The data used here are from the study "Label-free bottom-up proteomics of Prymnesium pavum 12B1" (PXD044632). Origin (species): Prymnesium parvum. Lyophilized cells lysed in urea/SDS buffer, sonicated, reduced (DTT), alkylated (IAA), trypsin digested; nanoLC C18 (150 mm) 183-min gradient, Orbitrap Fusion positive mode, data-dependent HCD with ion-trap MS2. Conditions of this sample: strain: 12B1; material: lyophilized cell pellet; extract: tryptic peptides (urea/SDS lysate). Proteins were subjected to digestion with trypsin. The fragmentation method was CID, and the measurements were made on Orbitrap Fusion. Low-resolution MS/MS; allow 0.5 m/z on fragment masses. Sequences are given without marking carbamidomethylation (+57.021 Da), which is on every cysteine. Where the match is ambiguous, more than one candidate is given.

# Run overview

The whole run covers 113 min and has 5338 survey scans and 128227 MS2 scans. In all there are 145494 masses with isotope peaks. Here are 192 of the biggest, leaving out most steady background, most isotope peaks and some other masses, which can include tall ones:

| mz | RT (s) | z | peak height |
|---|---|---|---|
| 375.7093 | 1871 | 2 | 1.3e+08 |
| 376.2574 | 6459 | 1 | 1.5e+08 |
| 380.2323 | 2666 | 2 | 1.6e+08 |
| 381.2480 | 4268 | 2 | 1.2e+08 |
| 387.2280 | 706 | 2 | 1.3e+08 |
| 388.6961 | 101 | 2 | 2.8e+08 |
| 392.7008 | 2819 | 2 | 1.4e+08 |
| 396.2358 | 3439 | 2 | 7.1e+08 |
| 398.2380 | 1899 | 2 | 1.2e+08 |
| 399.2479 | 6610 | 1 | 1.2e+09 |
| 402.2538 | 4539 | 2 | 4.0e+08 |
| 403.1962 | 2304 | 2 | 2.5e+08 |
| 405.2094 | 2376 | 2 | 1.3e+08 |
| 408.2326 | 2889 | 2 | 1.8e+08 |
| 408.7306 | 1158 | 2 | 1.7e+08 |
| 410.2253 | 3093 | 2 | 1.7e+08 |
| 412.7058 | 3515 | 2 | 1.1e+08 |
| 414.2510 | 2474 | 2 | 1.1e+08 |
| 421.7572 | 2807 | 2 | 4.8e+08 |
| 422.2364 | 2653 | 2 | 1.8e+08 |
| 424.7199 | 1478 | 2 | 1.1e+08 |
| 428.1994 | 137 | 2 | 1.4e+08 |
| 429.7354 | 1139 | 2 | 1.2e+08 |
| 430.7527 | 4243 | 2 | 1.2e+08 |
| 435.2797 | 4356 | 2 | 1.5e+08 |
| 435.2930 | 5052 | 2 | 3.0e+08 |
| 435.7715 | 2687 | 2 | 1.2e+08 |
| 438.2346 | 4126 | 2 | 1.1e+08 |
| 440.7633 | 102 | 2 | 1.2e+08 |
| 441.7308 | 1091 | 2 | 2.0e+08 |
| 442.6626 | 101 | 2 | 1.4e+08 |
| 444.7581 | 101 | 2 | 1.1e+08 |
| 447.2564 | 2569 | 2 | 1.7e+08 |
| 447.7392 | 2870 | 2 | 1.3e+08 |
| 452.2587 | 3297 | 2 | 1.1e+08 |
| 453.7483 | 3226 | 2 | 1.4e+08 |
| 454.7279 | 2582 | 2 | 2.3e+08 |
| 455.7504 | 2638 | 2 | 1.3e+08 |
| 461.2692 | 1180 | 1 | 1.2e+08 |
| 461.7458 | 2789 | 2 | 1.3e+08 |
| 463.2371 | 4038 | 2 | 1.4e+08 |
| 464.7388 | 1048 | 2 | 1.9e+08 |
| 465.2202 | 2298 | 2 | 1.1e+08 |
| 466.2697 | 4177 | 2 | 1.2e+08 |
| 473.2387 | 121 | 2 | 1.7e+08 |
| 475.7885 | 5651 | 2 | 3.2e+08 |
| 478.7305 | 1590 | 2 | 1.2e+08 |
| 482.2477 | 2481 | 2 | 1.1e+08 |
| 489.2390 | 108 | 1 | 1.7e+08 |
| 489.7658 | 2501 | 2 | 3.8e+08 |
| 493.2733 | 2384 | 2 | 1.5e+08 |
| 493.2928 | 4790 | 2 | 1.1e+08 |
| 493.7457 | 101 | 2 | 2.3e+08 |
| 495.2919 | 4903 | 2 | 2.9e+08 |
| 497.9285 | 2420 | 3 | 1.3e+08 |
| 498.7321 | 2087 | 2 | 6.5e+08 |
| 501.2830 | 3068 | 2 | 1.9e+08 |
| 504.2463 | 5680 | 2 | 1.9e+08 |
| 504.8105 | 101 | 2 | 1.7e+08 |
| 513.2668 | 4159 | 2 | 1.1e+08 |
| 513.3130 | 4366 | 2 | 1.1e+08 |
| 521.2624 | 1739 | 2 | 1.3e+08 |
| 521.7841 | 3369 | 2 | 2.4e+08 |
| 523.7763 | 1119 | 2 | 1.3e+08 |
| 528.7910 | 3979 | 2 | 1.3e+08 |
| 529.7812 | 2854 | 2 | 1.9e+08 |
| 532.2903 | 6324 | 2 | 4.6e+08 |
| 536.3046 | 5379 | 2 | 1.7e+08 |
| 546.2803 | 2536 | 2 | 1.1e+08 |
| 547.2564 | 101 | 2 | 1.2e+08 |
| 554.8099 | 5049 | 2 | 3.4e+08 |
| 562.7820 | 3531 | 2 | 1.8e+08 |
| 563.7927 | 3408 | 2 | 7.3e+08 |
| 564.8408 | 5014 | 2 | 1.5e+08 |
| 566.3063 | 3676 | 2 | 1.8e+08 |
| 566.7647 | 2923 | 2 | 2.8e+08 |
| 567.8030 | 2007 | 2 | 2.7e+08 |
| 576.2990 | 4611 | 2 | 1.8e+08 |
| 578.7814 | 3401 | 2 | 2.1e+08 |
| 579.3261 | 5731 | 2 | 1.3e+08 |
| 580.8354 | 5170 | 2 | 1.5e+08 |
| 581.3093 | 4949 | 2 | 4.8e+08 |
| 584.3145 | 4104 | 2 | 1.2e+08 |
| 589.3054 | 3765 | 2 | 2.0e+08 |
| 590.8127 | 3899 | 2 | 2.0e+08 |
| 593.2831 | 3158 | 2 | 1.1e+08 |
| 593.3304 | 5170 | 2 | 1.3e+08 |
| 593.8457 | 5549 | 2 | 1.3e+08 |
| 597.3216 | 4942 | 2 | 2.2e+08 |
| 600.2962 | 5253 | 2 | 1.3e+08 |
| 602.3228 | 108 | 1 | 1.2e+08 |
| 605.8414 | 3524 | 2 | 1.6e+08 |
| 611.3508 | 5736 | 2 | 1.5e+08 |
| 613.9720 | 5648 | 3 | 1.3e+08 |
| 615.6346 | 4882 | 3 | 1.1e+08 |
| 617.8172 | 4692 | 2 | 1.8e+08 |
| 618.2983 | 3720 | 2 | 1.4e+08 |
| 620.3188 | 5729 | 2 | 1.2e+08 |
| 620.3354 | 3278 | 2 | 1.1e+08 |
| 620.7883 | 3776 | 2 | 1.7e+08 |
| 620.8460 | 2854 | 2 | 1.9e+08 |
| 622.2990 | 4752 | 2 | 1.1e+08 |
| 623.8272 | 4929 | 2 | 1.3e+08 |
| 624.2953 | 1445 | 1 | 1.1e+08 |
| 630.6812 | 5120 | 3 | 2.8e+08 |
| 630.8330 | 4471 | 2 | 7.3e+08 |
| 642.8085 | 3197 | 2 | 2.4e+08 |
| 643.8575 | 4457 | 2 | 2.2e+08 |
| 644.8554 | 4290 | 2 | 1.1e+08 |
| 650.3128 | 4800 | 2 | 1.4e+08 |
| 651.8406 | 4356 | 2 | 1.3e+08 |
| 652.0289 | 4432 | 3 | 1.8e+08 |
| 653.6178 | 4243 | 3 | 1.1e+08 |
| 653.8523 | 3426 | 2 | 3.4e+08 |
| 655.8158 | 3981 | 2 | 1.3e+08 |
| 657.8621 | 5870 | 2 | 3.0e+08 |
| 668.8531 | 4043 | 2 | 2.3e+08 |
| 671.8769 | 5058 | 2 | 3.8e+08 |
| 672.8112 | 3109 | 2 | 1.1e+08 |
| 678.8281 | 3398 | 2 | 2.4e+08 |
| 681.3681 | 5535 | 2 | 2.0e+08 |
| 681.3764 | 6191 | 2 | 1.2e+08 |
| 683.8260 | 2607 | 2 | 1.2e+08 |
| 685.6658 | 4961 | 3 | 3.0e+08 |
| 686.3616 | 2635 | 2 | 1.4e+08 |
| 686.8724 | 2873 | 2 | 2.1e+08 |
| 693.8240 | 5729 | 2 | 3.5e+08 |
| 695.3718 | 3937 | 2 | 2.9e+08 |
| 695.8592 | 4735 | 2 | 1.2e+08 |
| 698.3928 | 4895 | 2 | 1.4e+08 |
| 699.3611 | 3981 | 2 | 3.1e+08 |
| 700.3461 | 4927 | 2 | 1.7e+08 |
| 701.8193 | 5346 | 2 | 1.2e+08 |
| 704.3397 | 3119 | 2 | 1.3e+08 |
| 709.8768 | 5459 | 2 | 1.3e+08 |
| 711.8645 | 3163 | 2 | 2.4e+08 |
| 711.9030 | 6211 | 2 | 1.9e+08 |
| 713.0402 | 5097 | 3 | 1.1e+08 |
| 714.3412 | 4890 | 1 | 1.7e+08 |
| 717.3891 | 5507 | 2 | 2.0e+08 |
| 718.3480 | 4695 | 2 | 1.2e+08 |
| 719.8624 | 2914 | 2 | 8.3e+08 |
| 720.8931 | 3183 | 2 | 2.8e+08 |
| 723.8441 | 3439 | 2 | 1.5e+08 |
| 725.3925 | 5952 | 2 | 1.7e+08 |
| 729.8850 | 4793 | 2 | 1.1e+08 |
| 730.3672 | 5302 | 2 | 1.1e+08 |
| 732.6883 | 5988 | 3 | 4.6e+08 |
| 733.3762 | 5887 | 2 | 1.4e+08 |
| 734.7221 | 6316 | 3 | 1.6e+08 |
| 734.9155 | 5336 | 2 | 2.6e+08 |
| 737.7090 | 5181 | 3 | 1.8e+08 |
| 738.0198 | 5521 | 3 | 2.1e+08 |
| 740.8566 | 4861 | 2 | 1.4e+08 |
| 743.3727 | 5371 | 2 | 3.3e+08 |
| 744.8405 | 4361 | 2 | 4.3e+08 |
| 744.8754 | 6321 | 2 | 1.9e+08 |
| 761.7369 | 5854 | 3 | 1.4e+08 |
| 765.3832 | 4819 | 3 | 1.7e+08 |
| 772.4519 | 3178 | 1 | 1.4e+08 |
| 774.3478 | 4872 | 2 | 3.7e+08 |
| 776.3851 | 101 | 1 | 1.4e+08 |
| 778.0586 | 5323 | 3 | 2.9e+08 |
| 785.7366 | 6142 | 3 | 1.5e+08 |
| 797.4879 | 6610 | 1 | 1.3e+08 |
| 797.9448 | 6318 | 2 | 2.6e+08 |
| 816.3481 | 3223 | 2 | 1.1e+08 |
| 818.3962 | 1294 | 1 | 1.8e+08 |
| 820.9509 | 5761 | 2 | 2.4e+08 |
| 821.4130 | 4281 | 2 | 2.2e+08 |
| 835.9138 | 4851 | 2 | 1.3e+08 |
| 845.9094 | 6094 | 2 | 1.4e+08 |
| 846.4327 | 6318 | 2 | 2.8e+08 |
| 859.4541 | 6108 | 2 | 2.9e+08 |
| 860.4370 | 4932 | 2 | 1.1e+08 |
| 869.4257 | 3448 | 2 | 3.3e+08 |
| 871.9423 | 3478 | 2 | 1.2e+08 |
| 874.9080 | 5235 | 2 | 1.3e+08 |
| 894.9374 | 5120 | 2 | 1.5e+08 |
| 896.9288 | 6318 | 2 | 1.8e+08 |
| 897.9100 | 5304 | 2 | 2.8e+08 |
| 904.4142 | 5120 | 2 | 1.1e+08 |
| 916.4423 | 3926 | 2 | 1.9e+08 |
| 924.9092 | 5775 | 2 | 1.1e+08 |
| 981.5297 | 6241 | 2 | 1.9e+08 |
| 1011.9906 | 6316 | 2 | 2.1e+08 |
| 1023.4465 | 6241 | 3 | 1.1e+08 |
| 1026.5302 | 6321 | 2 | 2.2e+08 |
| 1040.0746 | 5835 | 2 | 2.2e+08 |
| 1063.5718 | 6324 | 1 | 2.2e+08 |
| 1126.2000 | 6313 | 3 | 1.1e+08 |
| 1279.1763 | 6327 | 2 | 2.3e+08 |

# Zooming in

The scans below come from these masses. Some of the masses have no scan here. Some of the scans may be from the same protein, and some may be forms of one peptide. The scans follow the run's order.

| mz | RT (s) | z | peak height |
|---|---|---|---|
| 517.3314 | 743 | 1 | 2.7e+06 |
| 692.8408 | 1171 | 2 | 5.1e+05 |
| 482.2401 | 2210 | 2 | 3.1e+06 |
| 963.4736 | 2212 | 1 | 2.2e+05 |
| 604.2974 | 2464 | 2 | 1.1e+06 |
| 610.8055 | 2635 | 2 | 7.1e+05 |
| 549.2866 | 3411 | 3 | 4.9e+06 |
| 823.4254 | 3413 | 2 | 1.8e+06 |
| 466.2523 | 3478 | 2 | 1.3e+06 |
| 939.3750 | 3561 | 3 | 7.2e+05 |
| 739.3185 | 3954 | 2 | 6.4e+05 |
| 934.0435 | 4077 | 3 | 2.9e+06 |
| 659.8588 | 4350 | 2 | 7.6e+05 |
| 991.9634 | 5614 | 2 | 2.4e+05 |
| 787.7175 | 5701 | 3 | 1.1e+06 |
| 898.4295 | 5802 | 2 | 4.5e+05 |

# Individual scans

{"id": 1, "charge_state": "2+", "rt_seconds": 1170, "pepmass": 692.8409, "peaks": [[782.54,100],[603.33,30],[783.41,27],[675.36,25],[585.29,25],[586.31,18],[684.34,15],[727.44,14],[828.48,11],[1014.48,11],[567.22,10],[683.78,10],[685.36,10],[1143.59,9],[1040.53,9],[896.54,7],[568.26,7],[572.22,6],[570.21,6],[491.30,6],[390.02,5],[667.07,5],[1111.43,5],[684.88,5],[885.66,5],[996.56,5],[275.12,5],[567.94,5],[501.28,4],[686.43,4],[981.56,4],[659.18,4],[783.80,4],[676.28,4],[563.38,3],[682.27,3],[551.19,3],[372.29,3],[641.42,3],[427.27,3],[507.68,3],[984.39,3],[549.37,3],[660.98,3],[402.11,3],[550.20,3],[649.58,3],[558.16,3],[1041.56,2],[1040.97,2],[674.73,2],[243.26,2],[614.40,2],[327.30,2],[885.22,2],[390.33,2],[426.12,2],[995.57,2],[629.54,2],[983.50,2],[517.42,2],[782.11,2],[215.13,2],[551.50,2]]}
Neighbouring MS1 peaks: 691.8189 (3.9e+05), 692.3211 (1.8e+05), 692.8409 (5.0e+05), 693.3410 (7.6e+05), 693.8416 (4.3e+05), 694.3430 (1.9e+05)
Proposed sequence: SASVGSNPPPTSQR
Estimated probability: 0.99
Marked peaks:
b4-H2O 327.30
y3-H2O 372.29
y3 390.33
b5 402.11
y4 491.30
b7-H2O 585.29
b7 603.33
b8-H2O 682.27
precursor-H2O^2 683.78
y6 685.36
y6 isotope 686.43
y7 782.54
y7 isotope 783.41
y8 896.54
y9 983.50
b11 995.57
y10 1040.53

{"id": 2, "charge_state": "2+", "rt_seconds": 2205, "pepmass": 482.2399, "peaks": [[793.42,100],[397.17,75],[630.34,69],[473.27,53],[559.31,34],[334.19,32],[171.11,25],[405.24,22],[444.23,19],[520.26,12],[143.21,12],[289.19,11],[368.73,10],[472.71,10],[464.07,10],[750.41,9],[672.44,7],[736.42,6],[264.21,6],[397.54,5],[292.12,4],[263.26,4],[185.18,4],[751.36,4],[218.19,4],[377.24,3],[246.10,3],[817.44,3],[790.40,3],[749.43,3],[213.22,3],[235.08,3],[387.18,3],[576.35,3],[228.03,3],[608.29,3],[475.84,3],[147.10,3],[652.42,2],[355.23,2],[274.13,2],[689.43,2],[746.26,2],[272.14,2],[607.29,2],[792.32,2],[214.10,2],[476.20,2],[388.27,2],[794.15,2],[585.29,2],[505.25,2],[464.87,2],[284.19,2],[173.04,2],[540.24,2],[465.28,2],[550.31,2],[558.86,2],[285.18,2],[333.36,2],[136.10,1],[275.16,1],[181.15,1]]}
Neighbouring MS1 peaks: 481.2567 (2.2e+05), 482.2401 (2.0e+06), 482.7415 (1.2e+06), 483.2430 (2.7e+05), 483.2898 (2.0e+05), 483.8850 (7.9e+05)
Proposed sequence: GLYADPEAK
Estimated probability: 0.99
Marked peaks:
a2 143.21
y1 147.10
b2 171.11
y2 218.19
b3 334.19
a4 377.24
b4-H2O 387.18
y7^2 397.17
b4 405.24
y4 444.23
precursor-H2O^2 473.27
b5 520.26
y5 559.31
y6 630.34
b7 746.26
y7 793.42
b8 817.44

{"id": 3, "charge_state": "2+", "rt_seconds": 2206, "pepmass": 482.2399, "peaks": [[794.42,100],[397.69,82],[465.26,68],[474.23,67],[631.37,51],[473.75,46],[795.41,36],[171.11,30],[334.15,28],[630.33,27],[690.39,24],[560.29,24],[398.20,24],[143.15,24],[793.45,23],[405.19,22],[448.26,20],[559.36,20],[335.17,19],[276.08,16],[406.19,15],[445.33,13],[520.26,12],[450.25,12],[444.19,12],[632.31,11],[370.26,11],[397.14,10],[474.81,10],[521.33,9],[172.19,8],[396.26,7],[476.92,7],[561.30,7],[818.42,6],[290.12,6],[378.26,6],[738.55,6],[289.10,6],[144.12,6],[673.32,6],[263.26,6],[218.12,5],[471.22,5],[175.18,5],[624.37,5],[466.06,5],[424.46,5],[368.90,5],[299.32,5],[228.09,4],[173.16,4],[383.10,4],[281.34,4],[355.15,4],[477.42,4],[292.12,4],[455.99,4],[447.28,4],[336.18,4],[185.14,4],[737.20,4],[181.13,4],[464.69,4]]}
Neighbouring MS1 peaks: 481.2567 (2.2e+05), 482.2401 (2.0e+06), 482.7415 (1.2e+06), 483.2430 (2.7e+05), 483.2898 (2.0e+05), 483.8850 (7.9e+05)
The same precursor as scan 2 and at about the same time. The peaks in common include that scan's b4, b5, y2, y4, y5, y6, y7 and y7^2.
Proposed sequence: GLYADPEAK
Estimated probability: 0.99
Marked peaks:
a2 143.15
b2 171.11
y2 218.12
b3 334.15
y7^2 397.14
b4 405.19
y4 444.19
b5 520.26
y5 559.36
y6 630.33
y7 793.45

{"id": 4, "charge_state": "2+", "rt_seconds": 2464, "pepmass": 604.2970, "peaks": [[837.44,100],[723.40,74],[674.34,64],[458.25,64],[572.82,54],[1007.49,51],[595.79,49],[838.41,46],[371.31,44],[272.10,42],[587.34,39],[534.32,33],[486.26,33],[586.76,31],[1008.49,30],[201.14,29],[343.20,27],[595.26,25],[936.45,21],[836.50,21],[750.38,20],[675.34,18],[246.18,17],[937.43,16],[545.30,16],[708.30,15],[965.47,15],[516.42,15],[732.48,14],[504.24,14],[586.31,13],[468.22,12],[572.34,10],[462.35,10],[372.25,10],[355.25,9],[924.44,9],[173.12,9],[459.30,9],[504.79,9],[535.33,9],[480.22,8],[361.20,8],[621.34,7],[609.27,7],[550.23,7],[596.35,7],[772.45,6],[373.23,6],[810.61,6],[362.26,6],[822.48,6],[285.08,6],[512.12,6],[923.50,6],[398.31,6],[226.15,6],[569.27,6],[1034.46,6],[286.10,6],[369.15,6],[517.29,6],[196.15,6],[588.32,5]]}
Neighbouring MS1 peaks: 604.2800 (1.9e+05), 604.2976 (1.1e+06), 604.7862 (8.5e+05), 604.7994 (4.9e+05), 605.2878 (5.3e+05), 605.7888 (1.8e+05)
Proposed sequence: TVAVYSEPDAR
Estimated probability: 0.99
Marked peaks:
a2 173.12
b2 201.14
y2 246.18
b3 272.10
y3-H2O or a4 343.20
y3 361.20
b4 371.31
b4 isotope 372.25
y4 458.25
y4 isotope 459.30
y9^2 504.24
b5 534.32
b5 isotope 535.33
y5-H2O 569.27
y5 587.34
y5 isotope 588.32
precursor-H2O^2 595.79
b6 621.34
y6 674.34
y6 isotope 675.34
b7-H2O 732.48
b7 750.38
y7 837.44
y7 isotope 838.41
y8 936.45
y8 isotope 937.43
y9 1007.49
y9 isotope 1008.49

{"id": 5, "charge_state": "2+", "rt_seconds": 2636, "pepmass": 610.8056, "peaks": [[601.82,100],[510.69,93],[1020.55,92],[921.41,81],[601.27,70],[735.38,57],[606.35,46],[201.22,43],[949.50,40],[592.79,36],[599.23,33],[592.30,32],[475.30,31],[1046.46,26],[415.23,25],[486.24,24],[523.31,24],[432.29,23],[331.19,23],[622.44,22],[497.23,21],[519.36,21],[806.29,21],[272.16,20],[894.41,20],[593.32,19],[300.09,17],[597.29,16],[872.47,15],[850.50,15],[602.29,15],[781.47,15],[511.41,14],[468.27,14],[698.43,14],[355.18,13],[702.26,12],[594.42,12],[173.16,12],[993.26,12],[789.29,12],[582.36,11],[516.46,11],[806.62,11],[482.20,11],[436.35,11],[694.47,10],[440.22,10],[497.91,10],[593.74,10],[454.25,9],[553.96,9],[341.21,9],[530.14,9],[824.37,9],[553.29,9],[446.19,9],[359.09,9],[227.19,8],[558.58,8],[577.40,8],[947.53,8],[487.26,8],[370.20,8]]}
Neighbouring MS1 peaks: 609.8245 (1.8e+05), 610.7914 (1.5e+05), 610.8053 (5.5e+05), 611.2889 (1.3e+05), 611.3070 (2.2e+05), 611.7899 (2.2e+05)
Proposed sequence: SIVDAESSTGVR
Estimated probability: 0.99
Marked peaks:
a2 173.16
b2 201.22
a3 272.16
b3 300.09
y3 331.19
b4 415.23
y4 432.29
b5-H2O 468.27
b5 486.24
b5 isotope 487.26
y10^2 510.69
y5 519.36
b6-H2O 597.29
precursor-H2O^2 601.82
y6 606.35
b7 702.26
y7 735.38
b8 789.29
y8 806.29
b9-H2O 872.47
y9 921.41
b10 947.53
y10 1020.55
b11 1046.46

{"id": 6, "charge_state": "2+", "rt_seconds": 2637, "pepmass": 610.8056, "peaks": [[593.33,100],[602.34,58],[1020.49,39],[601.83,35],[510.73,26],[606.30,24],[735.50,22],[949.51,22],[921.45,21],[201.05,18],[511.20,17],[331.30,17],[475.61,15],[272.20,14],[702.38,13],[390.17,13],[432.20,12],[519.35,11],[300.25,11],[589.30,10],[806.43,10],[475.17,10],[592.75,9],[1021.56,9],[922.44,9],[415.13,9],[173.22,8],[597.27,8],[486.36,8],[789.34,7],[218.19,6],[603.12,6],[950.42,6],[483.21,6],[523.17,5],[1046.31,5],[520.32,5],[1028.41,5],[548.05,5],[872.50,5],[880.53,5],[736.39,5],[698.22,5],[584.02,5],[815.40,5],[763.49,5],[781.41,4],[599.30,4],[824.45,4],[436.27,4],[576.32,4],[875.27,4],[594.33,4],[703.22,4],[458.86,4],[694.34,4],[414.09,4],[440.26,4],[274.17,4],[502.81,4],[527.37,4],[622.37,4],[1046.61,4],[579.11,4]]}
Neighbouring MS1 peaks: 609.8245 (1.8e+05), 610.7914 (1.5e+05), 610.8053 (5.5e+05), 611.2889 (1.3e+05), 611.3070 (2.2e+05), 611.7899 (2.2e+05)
The same precursor as scan 5 and at about the same time. Recurring here: that scan's y4, y5, y6, y7, y8, y9, y10 and y10^2.
Proposed sequence: SIVDAESSTGVR
Estimated probability: 0.99
Marked peaks:
a2 173.22
b2 201.05
a3 272.20
y2 274.17
b3 300.25
y3 331.30
b4 415.13
y4 432.20
b5 486.36
y10^2 510.73
y5 519.35
y5 isotope 520.32
y6-NH3 589.30
b6-H2O 597.27
precursor-H2O^2 601.83
y6 606.30
b7 702.38
b7 isotope 703.22
y7 735.50
y7 isotope 736.39
y8 806.43
b9-H2O 872.50
y9 921.45
y9 isotope 922.44
y10 1020.49
y10 isotope 1021.56
b11 1046.61

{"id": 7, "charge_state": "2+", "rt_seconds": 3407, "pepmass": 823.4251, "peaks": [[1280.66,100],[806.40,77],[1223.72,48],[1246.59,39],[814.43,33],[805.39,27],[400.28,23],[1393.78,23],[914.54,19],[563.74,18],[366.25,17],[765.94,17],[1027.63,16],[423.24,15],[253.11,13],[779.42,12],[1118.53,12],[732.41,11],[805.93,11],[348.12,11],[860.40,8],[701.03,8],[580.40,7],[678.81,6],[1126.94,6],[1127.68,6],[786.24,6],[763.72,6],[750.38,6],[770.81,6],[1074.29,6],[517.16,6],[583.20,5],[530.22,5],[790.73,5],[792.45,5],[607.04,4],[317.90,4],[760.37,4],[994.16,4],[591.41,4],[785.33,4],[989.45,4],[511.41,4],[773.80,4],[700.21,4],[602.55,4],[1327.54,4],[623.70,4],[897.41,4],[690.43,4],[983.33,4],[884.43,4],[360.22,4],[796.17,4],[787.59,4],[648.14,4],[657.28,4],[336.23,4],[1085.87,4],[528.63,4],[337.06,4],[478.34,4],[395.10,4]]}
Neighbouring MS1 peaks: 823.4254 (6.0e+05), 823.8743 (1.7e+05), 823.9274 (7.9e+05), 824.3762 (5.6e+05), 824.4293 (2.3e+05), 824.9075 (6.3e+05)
Proposed sequence: DHLGPVLQEEQPGVK
Estimated probability: 0.99
Marked peaks:
b2 253.11
b3-H2O 348.12
b3 366.25
y4 400.28
b4 423.24
y10^2 563.74
a6 591.41
y6 657.28
b7 732.41
y14^2 765.94
precursor-H2O^2 814.43
b8 860.40
y8-NH3 897.41
y8 914.54
b9 989.45
y9 1027.63
b10 1118.53
y11 1223.72
b11 1246.59
y12 1280.66
y13 1393.78

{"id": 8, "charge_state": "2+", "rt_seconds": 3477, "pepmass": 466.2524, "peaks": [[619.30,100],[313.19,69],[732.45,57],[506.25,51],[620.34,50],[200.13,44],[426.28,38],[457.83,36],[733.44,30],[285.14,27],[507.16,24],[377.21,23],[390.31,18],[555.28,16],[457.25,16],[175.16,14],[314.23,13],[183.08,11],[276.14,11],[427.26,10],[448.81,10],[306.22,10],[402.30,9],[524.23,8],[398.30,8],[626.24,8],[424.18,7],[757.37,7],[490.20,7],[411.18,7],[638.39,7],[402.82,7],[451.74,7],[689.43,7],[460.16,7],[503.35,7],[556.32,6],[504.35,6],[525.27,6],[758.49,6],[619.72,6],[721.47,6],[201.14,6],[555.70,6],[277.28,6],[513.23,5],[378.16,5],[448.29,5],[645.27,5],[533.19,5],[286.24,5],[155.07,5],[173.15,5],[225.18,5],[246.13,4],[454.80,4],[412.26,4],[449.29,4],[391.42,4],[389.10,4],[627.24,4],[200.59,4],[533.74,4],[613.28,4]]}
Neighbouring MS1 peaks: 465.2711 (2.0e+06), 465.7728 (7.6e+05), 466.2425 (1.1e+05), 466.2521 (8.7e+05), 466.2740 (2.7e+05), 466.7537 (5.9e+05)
Proposed sequence: AGAILEAMR
Estimated probability: 0.50
Lower-ranked matches: AQLLEMAR (confidence 0.50)
Marked peaks (top candidate):
y1 175.16
b3-NH3 183.08
b3 200.13
y2 306.22
b4 313.19
y3 377.21
y3 isotope 378.16
a5 398.30
y7^2 402.30
b5 426.28
b5 isotope 427.26
precursor-H2O^2 457.25
y4 506.25
b6 555.28
y5 619.30
y6 732.45
y6 isotope 733.44
b8 757.37

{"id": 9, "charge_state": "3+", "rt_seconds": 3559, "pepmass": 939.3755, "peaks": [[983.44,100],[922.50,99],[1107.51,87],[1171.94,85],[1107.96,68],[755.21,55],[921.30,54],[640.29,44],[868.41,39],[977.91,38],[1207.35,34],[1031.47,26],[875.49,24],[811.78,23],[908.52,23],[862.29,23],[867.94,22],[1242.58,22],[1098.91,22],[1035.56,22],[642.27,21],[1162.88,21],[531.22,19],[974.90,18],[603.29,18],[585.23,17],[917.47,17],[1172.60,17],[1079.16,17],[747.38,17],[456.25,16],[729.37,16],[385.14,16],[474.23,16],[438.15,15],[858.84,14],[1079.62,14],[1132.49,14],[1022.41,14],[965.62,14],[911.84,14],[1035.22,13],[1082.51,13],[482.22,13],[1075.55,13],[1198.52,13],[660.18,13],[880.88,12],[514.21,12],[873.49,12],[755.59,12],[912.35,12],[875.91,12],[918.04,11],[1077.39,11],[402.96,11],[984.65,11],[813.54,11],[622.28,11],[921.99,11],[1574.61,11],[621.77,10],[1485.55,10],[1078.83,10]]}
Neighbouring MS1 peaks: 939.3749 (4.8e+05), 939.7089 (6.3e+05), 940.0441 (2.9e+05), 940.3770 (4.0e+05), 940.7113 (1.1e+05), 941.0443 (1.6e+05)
Proposed sequence: GTDEAEGSDGFQHGGECVDIDSASM(ox)TK
Estimated probability: 0.99
Marked peaks:
b4-H2O 385.14
b5-H2O 456.25
b5 474.23
y4 482.22
b6-H2O 585.23
b6 603.29
y11^2 621.77
y6 640.29
b7-H2O 642.27
b7 660.18
b8 747.38
y7 755.21
y15^2 811.78
b17-H2O^2 858.84
b9 862.29
b17^2 867.94
y8 868.41
y16^2 875.91
b18-H2O^2 908.52
b18^2 917.47
b19^2 974.90
y18^2 977.91
y9 983.44
b20-H2O^2 1022.41
b20^2 1031.47
y19^2 1035.56
y20^2 1079.16
y10 1082.51
y21^2 1107.51
b22^2 1132.49
y22^2 1171.94
y23-H2O^2 1198.52
y23^2 1207.35
y11 1242.58
y14 1485.55
b16 1574.61

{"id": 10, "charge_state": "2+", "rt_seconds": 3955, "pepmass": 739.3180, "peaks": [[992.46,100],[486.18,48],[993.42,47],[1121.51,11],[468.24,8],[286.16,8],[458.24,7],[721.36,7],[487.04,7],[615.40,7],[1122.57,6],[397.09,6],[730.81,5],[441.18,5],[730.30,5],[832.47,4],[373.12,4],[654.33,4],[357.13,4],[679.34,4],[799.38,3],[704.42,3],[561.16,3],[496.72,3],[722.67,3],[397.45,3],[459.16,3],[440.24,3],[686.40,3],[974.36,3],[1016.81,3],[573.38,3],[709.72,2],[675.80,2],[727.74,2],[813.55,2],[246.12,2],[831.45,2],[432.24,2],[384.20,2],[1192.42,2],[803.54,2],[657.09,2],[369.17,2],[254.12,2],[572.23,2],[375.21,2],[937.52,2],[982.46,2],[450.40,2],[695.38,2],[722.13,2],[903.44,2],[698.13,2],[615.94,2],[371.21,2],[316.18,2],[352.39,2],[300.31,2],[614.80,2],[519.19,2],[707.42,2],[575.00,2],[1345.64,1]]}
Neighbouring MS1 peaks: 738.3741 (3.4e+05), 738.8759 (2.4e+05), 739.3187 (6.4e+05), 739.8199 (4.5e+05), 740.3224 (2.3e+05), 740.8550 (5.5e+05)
Proposed sequence: GLDAEPDTCSWAR
Estimated probability: 0.99
Marked peaks:
y2 246.12
b3 286.16
b4 357.13
y3 432.24
a5 458.24
b5-H2O 468.24
b5 486.18
b5 isotope 487.04
y8^2 496.72
y11^2 654.33
y5 679.34
precursor-H2O^2 730.30
b8 799.38
y8-H2O 974.36
y8 992.46
y8 isotope 993.42
y9 1121.51
y9 isotope 1122.57

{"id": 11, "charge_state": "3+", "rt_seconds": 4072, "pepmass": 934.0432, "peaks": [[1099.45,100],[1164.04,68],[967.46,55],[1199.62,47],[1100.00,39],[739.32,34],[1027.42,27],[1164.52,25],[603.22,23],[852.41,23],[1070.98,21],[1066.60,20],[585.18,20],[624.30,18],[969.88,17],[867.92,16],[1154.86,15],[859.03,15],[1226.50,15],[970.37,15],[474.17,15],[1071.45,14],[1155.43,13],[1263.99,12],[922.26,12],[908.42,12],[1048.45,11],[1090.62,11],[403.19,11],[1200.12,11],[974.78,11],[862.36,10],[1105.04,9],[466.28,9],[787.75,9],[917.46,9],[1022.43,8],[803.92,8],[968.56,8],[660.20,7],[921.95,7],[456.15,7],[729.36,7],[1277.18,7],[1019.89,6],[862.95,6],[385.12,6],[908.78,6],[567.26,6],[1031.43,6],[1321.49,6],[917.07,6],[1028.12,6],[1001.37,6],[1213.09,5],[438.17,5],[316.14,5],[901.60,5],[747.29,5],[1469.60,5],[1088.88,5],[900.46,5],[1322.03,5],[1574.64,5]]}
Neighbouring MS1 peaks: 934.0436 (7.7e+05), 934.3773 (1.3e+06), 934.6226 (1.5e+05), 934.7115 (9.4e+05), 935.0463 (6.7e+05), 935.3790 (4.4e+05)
Against scan 9, this peptide measures about 16.00 Da lighter. The peaks in common include scan 9's b6, b7, b8, b9, b16, b18^2, b19^2 and b20^2. Shifted by that mass: that scan's y4 to 466.28, y6 to 624.30, y7 to 739.32, y8 to 852.41, y9 to 967.46.
Proposed sequence: GTDEAEGSDGFQHGGECVDIDSASMTK
Estimated probability: 0.99
Marked peaks:
b4-H2O 385.12
b4 403.19
b5-H2O 456.15
y4 466.28
b5 474.17
b6-H2O 585.18
b6 603.22
y6 624.30
b7 660.20
b8-H2O 729.36
y7 739.32
b8 747.29
b16^2 787.75
y15^2 803.92
y8 852.41
b17-H2O^2 or y16-H2O^2 859.03
b9 862.36
b17^2 or y16^2 867.92
b18-H2O^2 908.42
b18^2 917.46
y9 967.46
y9 isotope 968.56
y18^2 969.88
b19^2 974.78
b20-H2O^2 1022.43
y19^2 1027.42
b20^2 1031.43
y10-H2O or b11-H2O 1048.45
y10 1066.60
y20^2 1070.98
b21^2 1088.88
y21-H2O^2 1090.62
y21^2 1099.45
y22-NH3^2 or y22-H2O^2 1155.43
y22^2 1164.04
y23^2 1199.62
y11 1226.50
y24^2 1263.99
b25^2 1277.18
y25^2 1321.49
y14 1469.60
b16 1574.64

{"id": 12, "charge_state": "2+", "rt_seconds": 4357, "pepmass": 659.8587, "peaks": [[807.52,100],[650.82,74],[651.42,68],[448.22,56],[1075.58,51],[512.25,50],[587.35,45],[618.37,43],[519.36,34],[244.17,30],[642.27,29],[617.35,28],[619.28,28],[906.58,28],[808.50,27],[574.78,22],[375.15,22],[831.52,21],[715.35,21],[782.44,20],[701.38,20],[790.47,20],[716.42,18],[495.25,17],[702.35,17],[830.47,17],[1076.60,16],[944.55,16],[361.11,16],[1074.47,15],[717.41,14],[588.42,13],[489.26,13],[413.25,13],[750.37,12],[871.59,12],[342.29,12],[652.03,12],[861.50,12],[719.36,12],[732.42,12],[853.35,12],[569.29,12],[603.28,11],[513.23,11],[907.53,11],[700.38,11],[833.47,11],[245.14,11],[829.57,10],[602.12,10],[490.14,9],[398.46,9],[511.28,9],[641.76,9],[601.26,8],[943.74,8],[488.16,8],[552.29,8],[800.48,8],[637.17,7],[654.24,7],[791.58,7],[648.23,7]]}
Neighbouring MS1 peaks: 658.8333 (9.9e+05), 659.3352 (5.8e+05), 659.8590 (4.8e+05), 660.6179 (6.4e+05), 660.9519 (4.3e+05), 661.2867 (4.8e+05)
Proposed sequence: VANQVGYPVMLK
Estimated probability: 0.99
Marked peaks:
b4 413.25
b5-NH3 495.25
b5 512.25
b5 isotope 513.23
b6-NH3 552.29
b6 569.29
y5 587.35
y5 isotope 588.42
precursor-H2O^2 650.82
b7-NH3 715.35
b7 732.42
y6 750.37
y7-NH3 790.47
y7-NH3 isotope 791.58
y7 807.52
y7 isotope 808.50
b8 829.57
y8 906.58
y8 isotope 907.53

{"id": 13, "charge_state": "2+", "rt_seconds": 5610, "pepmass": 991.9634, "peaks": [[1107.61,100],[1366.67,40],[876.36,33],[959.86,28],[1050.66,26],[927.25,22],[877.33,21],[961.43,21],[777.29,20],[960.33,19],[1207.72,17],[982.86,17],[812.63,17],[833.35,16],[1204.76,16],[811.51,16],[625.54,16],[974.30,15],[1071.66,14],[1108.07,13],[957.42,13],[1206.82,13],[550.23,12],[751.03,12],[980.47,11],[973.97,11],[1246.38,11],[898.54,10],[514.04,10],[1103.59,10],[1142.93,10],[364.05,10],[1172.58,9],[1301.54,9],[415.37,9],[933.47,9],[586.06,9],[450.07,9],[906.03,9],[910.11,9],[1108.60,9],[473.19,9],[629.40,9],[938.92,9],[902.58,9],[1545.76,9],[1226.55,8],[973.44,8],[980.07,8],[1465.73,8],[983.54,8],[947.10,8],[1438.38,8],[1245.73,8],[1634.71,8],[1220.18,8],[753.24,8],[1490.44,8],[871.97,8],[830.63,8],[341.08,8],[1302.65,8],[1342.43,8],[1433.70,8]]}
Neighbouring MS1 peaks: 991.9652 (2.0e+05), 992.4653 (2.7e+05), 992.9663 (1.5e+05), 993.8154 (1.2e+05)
Proposed sequence: MADEAVCVGPAASVSSYLR
Estimated probability: 0.90
Marked peaks:
y5 625.54
b7 777.29
y7 811.51
b8 876.36
b8 isotope 877.33
b9 933.47
precursor-H2O^2 982.86
y10 1050.66
y11 1107.61
b12 1172.58
y12 1206.82
y13 1366.67
y14 1465.73

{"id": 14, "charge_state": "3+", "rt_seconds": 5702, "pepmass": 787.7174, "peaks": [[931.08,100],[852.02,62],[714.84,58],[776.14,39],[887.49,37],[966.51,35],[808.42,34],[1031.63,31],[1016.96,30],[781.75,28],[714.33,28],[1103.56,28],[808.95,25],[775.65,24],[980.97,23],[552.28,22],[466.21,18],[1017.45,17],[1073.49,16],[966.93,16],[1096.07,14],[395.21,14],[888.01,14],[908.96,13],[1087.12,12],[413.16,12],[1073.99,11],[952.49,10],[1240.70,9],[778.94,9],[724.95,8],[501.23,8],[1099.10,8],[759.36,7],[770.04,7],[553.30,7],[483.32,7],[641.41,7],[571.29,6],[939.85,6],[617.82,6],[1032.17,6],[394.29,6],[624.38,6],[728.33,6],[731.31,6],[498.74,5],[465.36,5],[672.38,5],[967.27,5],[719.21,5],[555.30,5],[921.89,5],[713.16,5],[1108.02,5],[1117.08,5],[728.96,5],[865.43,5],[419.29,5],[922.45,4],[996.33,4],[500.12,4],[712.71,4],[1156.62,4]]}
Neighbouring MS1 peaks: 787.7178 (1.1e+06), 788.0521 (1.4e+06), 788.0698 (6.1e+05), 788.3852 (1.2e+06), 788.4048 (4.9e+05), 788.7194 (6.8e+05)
Proposed sequence: QSLTASASPNGLMPSMMRPWAK
Estimated probability: 0.99
Marked peaks:
b4-NH3 413.16
y4 or b5 501.23
y9^2 552.28
b12-H2O^2 555.30
b6-NH3 571.29
y10^2 617.82
b7-H2O 641.41
b8-H2O 728.33
precursor-H2O^3 781.75
y14^2 808.42
y15^2 852.02
y16^2 887.49
y17^2 or b18^2 931.08
y18^2 966.51
y19^2 1016.96
y20^2 1073.49
y9 1103.56
y21^2 1117.08

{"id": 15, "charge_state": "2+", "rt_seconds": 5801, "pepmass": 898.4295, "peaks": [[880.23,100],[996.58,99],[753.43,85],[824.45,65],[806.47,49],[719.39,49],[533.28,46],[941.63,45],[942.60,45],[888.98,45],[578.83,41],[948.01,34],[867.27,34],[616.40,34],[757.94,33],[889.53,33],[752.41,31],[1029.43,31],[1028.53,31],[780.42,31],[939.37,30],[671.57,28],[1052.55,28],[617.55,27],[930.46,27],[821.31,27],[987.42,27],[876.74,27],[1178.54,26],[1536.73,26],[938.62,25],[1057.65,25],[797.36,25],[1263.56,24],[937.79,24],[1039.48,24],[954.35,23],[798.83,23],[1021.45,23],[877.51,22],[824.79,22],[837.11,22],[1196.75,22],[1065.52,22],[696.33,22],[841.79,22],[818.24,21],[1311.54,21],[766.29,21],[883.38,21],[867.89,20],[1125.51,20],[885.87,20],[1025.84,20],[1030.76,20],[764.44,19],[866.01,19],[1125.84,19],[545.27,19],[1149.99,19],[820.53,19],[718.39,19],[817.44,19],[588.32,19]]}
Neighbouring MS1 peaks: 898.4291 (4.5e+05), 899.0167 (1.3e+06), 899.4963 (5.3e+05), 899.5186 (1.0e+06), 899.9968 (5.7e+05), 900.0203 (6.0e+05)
Proposed sequence: IAWNDAETAAGYALSSR
Estimated probability: 0.99
Marked peaks:
y5 533.28
y6 696.33
y7 753.43
y15^2 806.47
y8 824.45
b8-H2O 883.38
precursor-H2O^2 888.98
y10 996.58
y11 1125.51
y12 1196.75
b12 1263.56
y13 1311.54

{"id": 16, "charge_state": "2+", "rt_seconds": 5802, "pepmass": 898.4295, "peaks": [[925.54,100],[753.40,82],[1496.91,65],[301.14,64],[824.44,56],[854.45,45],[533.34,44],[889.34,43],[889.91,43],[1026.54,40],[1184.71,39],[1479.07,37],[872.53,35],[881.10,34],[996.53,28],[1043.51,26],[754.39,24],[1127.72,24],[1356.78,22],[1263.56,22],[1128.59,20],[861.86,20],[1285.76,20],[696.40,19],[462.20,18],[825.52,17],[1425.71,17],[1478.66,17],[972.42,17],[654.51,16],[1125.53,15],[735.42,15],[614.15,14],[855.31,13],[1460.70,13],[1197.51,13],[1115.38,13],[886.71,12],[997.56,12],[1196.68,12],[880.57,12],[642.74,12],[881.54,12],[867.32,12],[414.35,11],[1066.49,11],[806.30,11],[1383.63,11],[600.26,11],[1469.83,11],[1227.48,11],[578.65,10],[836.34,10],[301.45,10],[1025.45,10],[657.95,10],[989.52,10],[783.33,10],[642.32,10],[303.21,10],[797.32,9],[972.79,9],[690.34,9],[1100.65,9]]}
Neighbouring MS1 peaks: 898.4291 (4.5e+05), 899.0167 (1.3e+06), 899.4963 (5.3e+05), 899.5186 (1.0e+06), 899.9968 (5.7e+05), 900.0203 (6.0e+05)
The same precursor as scan 15 and at about the same time. Recurring here: scan 15's b12, y5, y6, y7, y8, y10, y11 and y12.
Proposed sequence: IAWNDAETAAGYALSSR
Estimated probability: 0.98
Marked peaks:
y4 462.20
y5 533.34
b5 600.26
y6 696.40
y7-H2O 735.42
y7 753.40
y7 isotope 754.39
b7-NH3 783.33
y8 824.44
y8 isotope 825.52
precursor-H2O^2 889.34
b9 972.42
y10 996.53
y10 isotope 997.56
b10-H2O 1025.45
b10 1043.51
b11 1100.65
y11 1125.53
y12 1196.68
b12 1263.56
y14 1425.71

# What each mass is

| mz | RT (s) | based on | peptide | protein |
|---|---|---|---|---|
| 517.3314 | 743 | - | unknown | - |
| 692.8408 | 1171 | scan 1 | SASVGSNPPPTSQR | Propionyl-CoA carboxylase alpha chain, mitochondrial (A0AB34JU76) |
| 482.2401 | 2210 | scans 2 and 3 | GLYADPEAK | Glucosylceramidase (A0AB34J2U4) |
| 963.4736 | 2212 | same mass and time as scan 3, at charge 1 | GLYADPEAK | Glucosylceramidase (A0AB34J2U4) |
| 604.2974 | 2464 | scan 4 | TVAVYSEPDAR | Propionyl-CoA carboxylase alpha chain, mitochondrial (A0AB34JU76) |
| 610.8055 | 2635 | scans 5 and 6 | SIVDAESSTGVR | Glucosylceramidase (A0AB34J2U4) |
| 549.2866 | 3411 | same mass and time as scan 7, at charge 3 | DHLGPVLQEEQPGVK | Glucosylceramidase (A0AB34J2U4) |
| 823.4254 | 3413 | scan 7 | DHLGPVLQEEQPGVK | Glucosylceramidase (A0AB34J2U4) |
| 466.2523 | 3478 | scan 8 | AGAILEAMR (uncertain) | Propionyl-CoA carboxylase alpha chain, mitochondrial (A0AB34JU76), if the peptide is right |
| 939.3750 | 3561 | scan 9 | GTDEAEGSDGFQHGGECVDIDSASM(ox)TK | Glucosylceramidase (A0AB34J2U4) |
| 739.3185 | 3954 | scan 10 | GLDAEPDTCSWAR | Propionyl-CoA carboxylase alpha chain, mitochondrial (A0AB34JU76) |
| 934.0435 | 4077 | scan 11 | GTDEAEGSDGFQHGGECVDIDSASMTK | Glucosylceramidase (A0AB34J2U4) |
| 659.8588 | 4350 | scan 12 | VANQVGYPVMLK | Propionyl-CoA carboxylase alpha chain, mitochondrial (A0AB34JU76) |
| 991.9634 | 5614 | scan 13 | MADEAVCVGPAASVSSYLR | Propionyl-CoA carboxylase alpha chain, mitochondrial (A0AB34JU76) |
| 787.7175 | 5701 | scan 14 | QSLTASASPNGLMPSMMRPWAK | Glucosylceramidase (A0AB34J2U4) |
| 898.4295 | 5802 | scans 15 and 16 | IAWNDAETAAGYALSSR | Propionyl-CoA carboxylase alpha chain, mitochondrial (A0AB34JU76) |

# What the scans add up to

- Scans 1, 4, 10, 12, 13, 15 and 16: 6 peptides of Propionyl-CoA carboxylase alpha chain, mitochondrial (AB1Y20_020097, A0AB34JU76). These scans cover residues 36-46, 52-70, 155-166, 178-194, 508-521 and 558-570 of its 721 residues. Scan 8 may belong here too.
- Scans 2, 3, 5, 6, 7, 9, 11 and 14: 5 peptides of Glucosylceramidase (AB1Y20_005708, A0AB34J2U4). These scans cover residues 186-207, 254-268, 285-293, 476-502 and 634-645 of its 753 residues.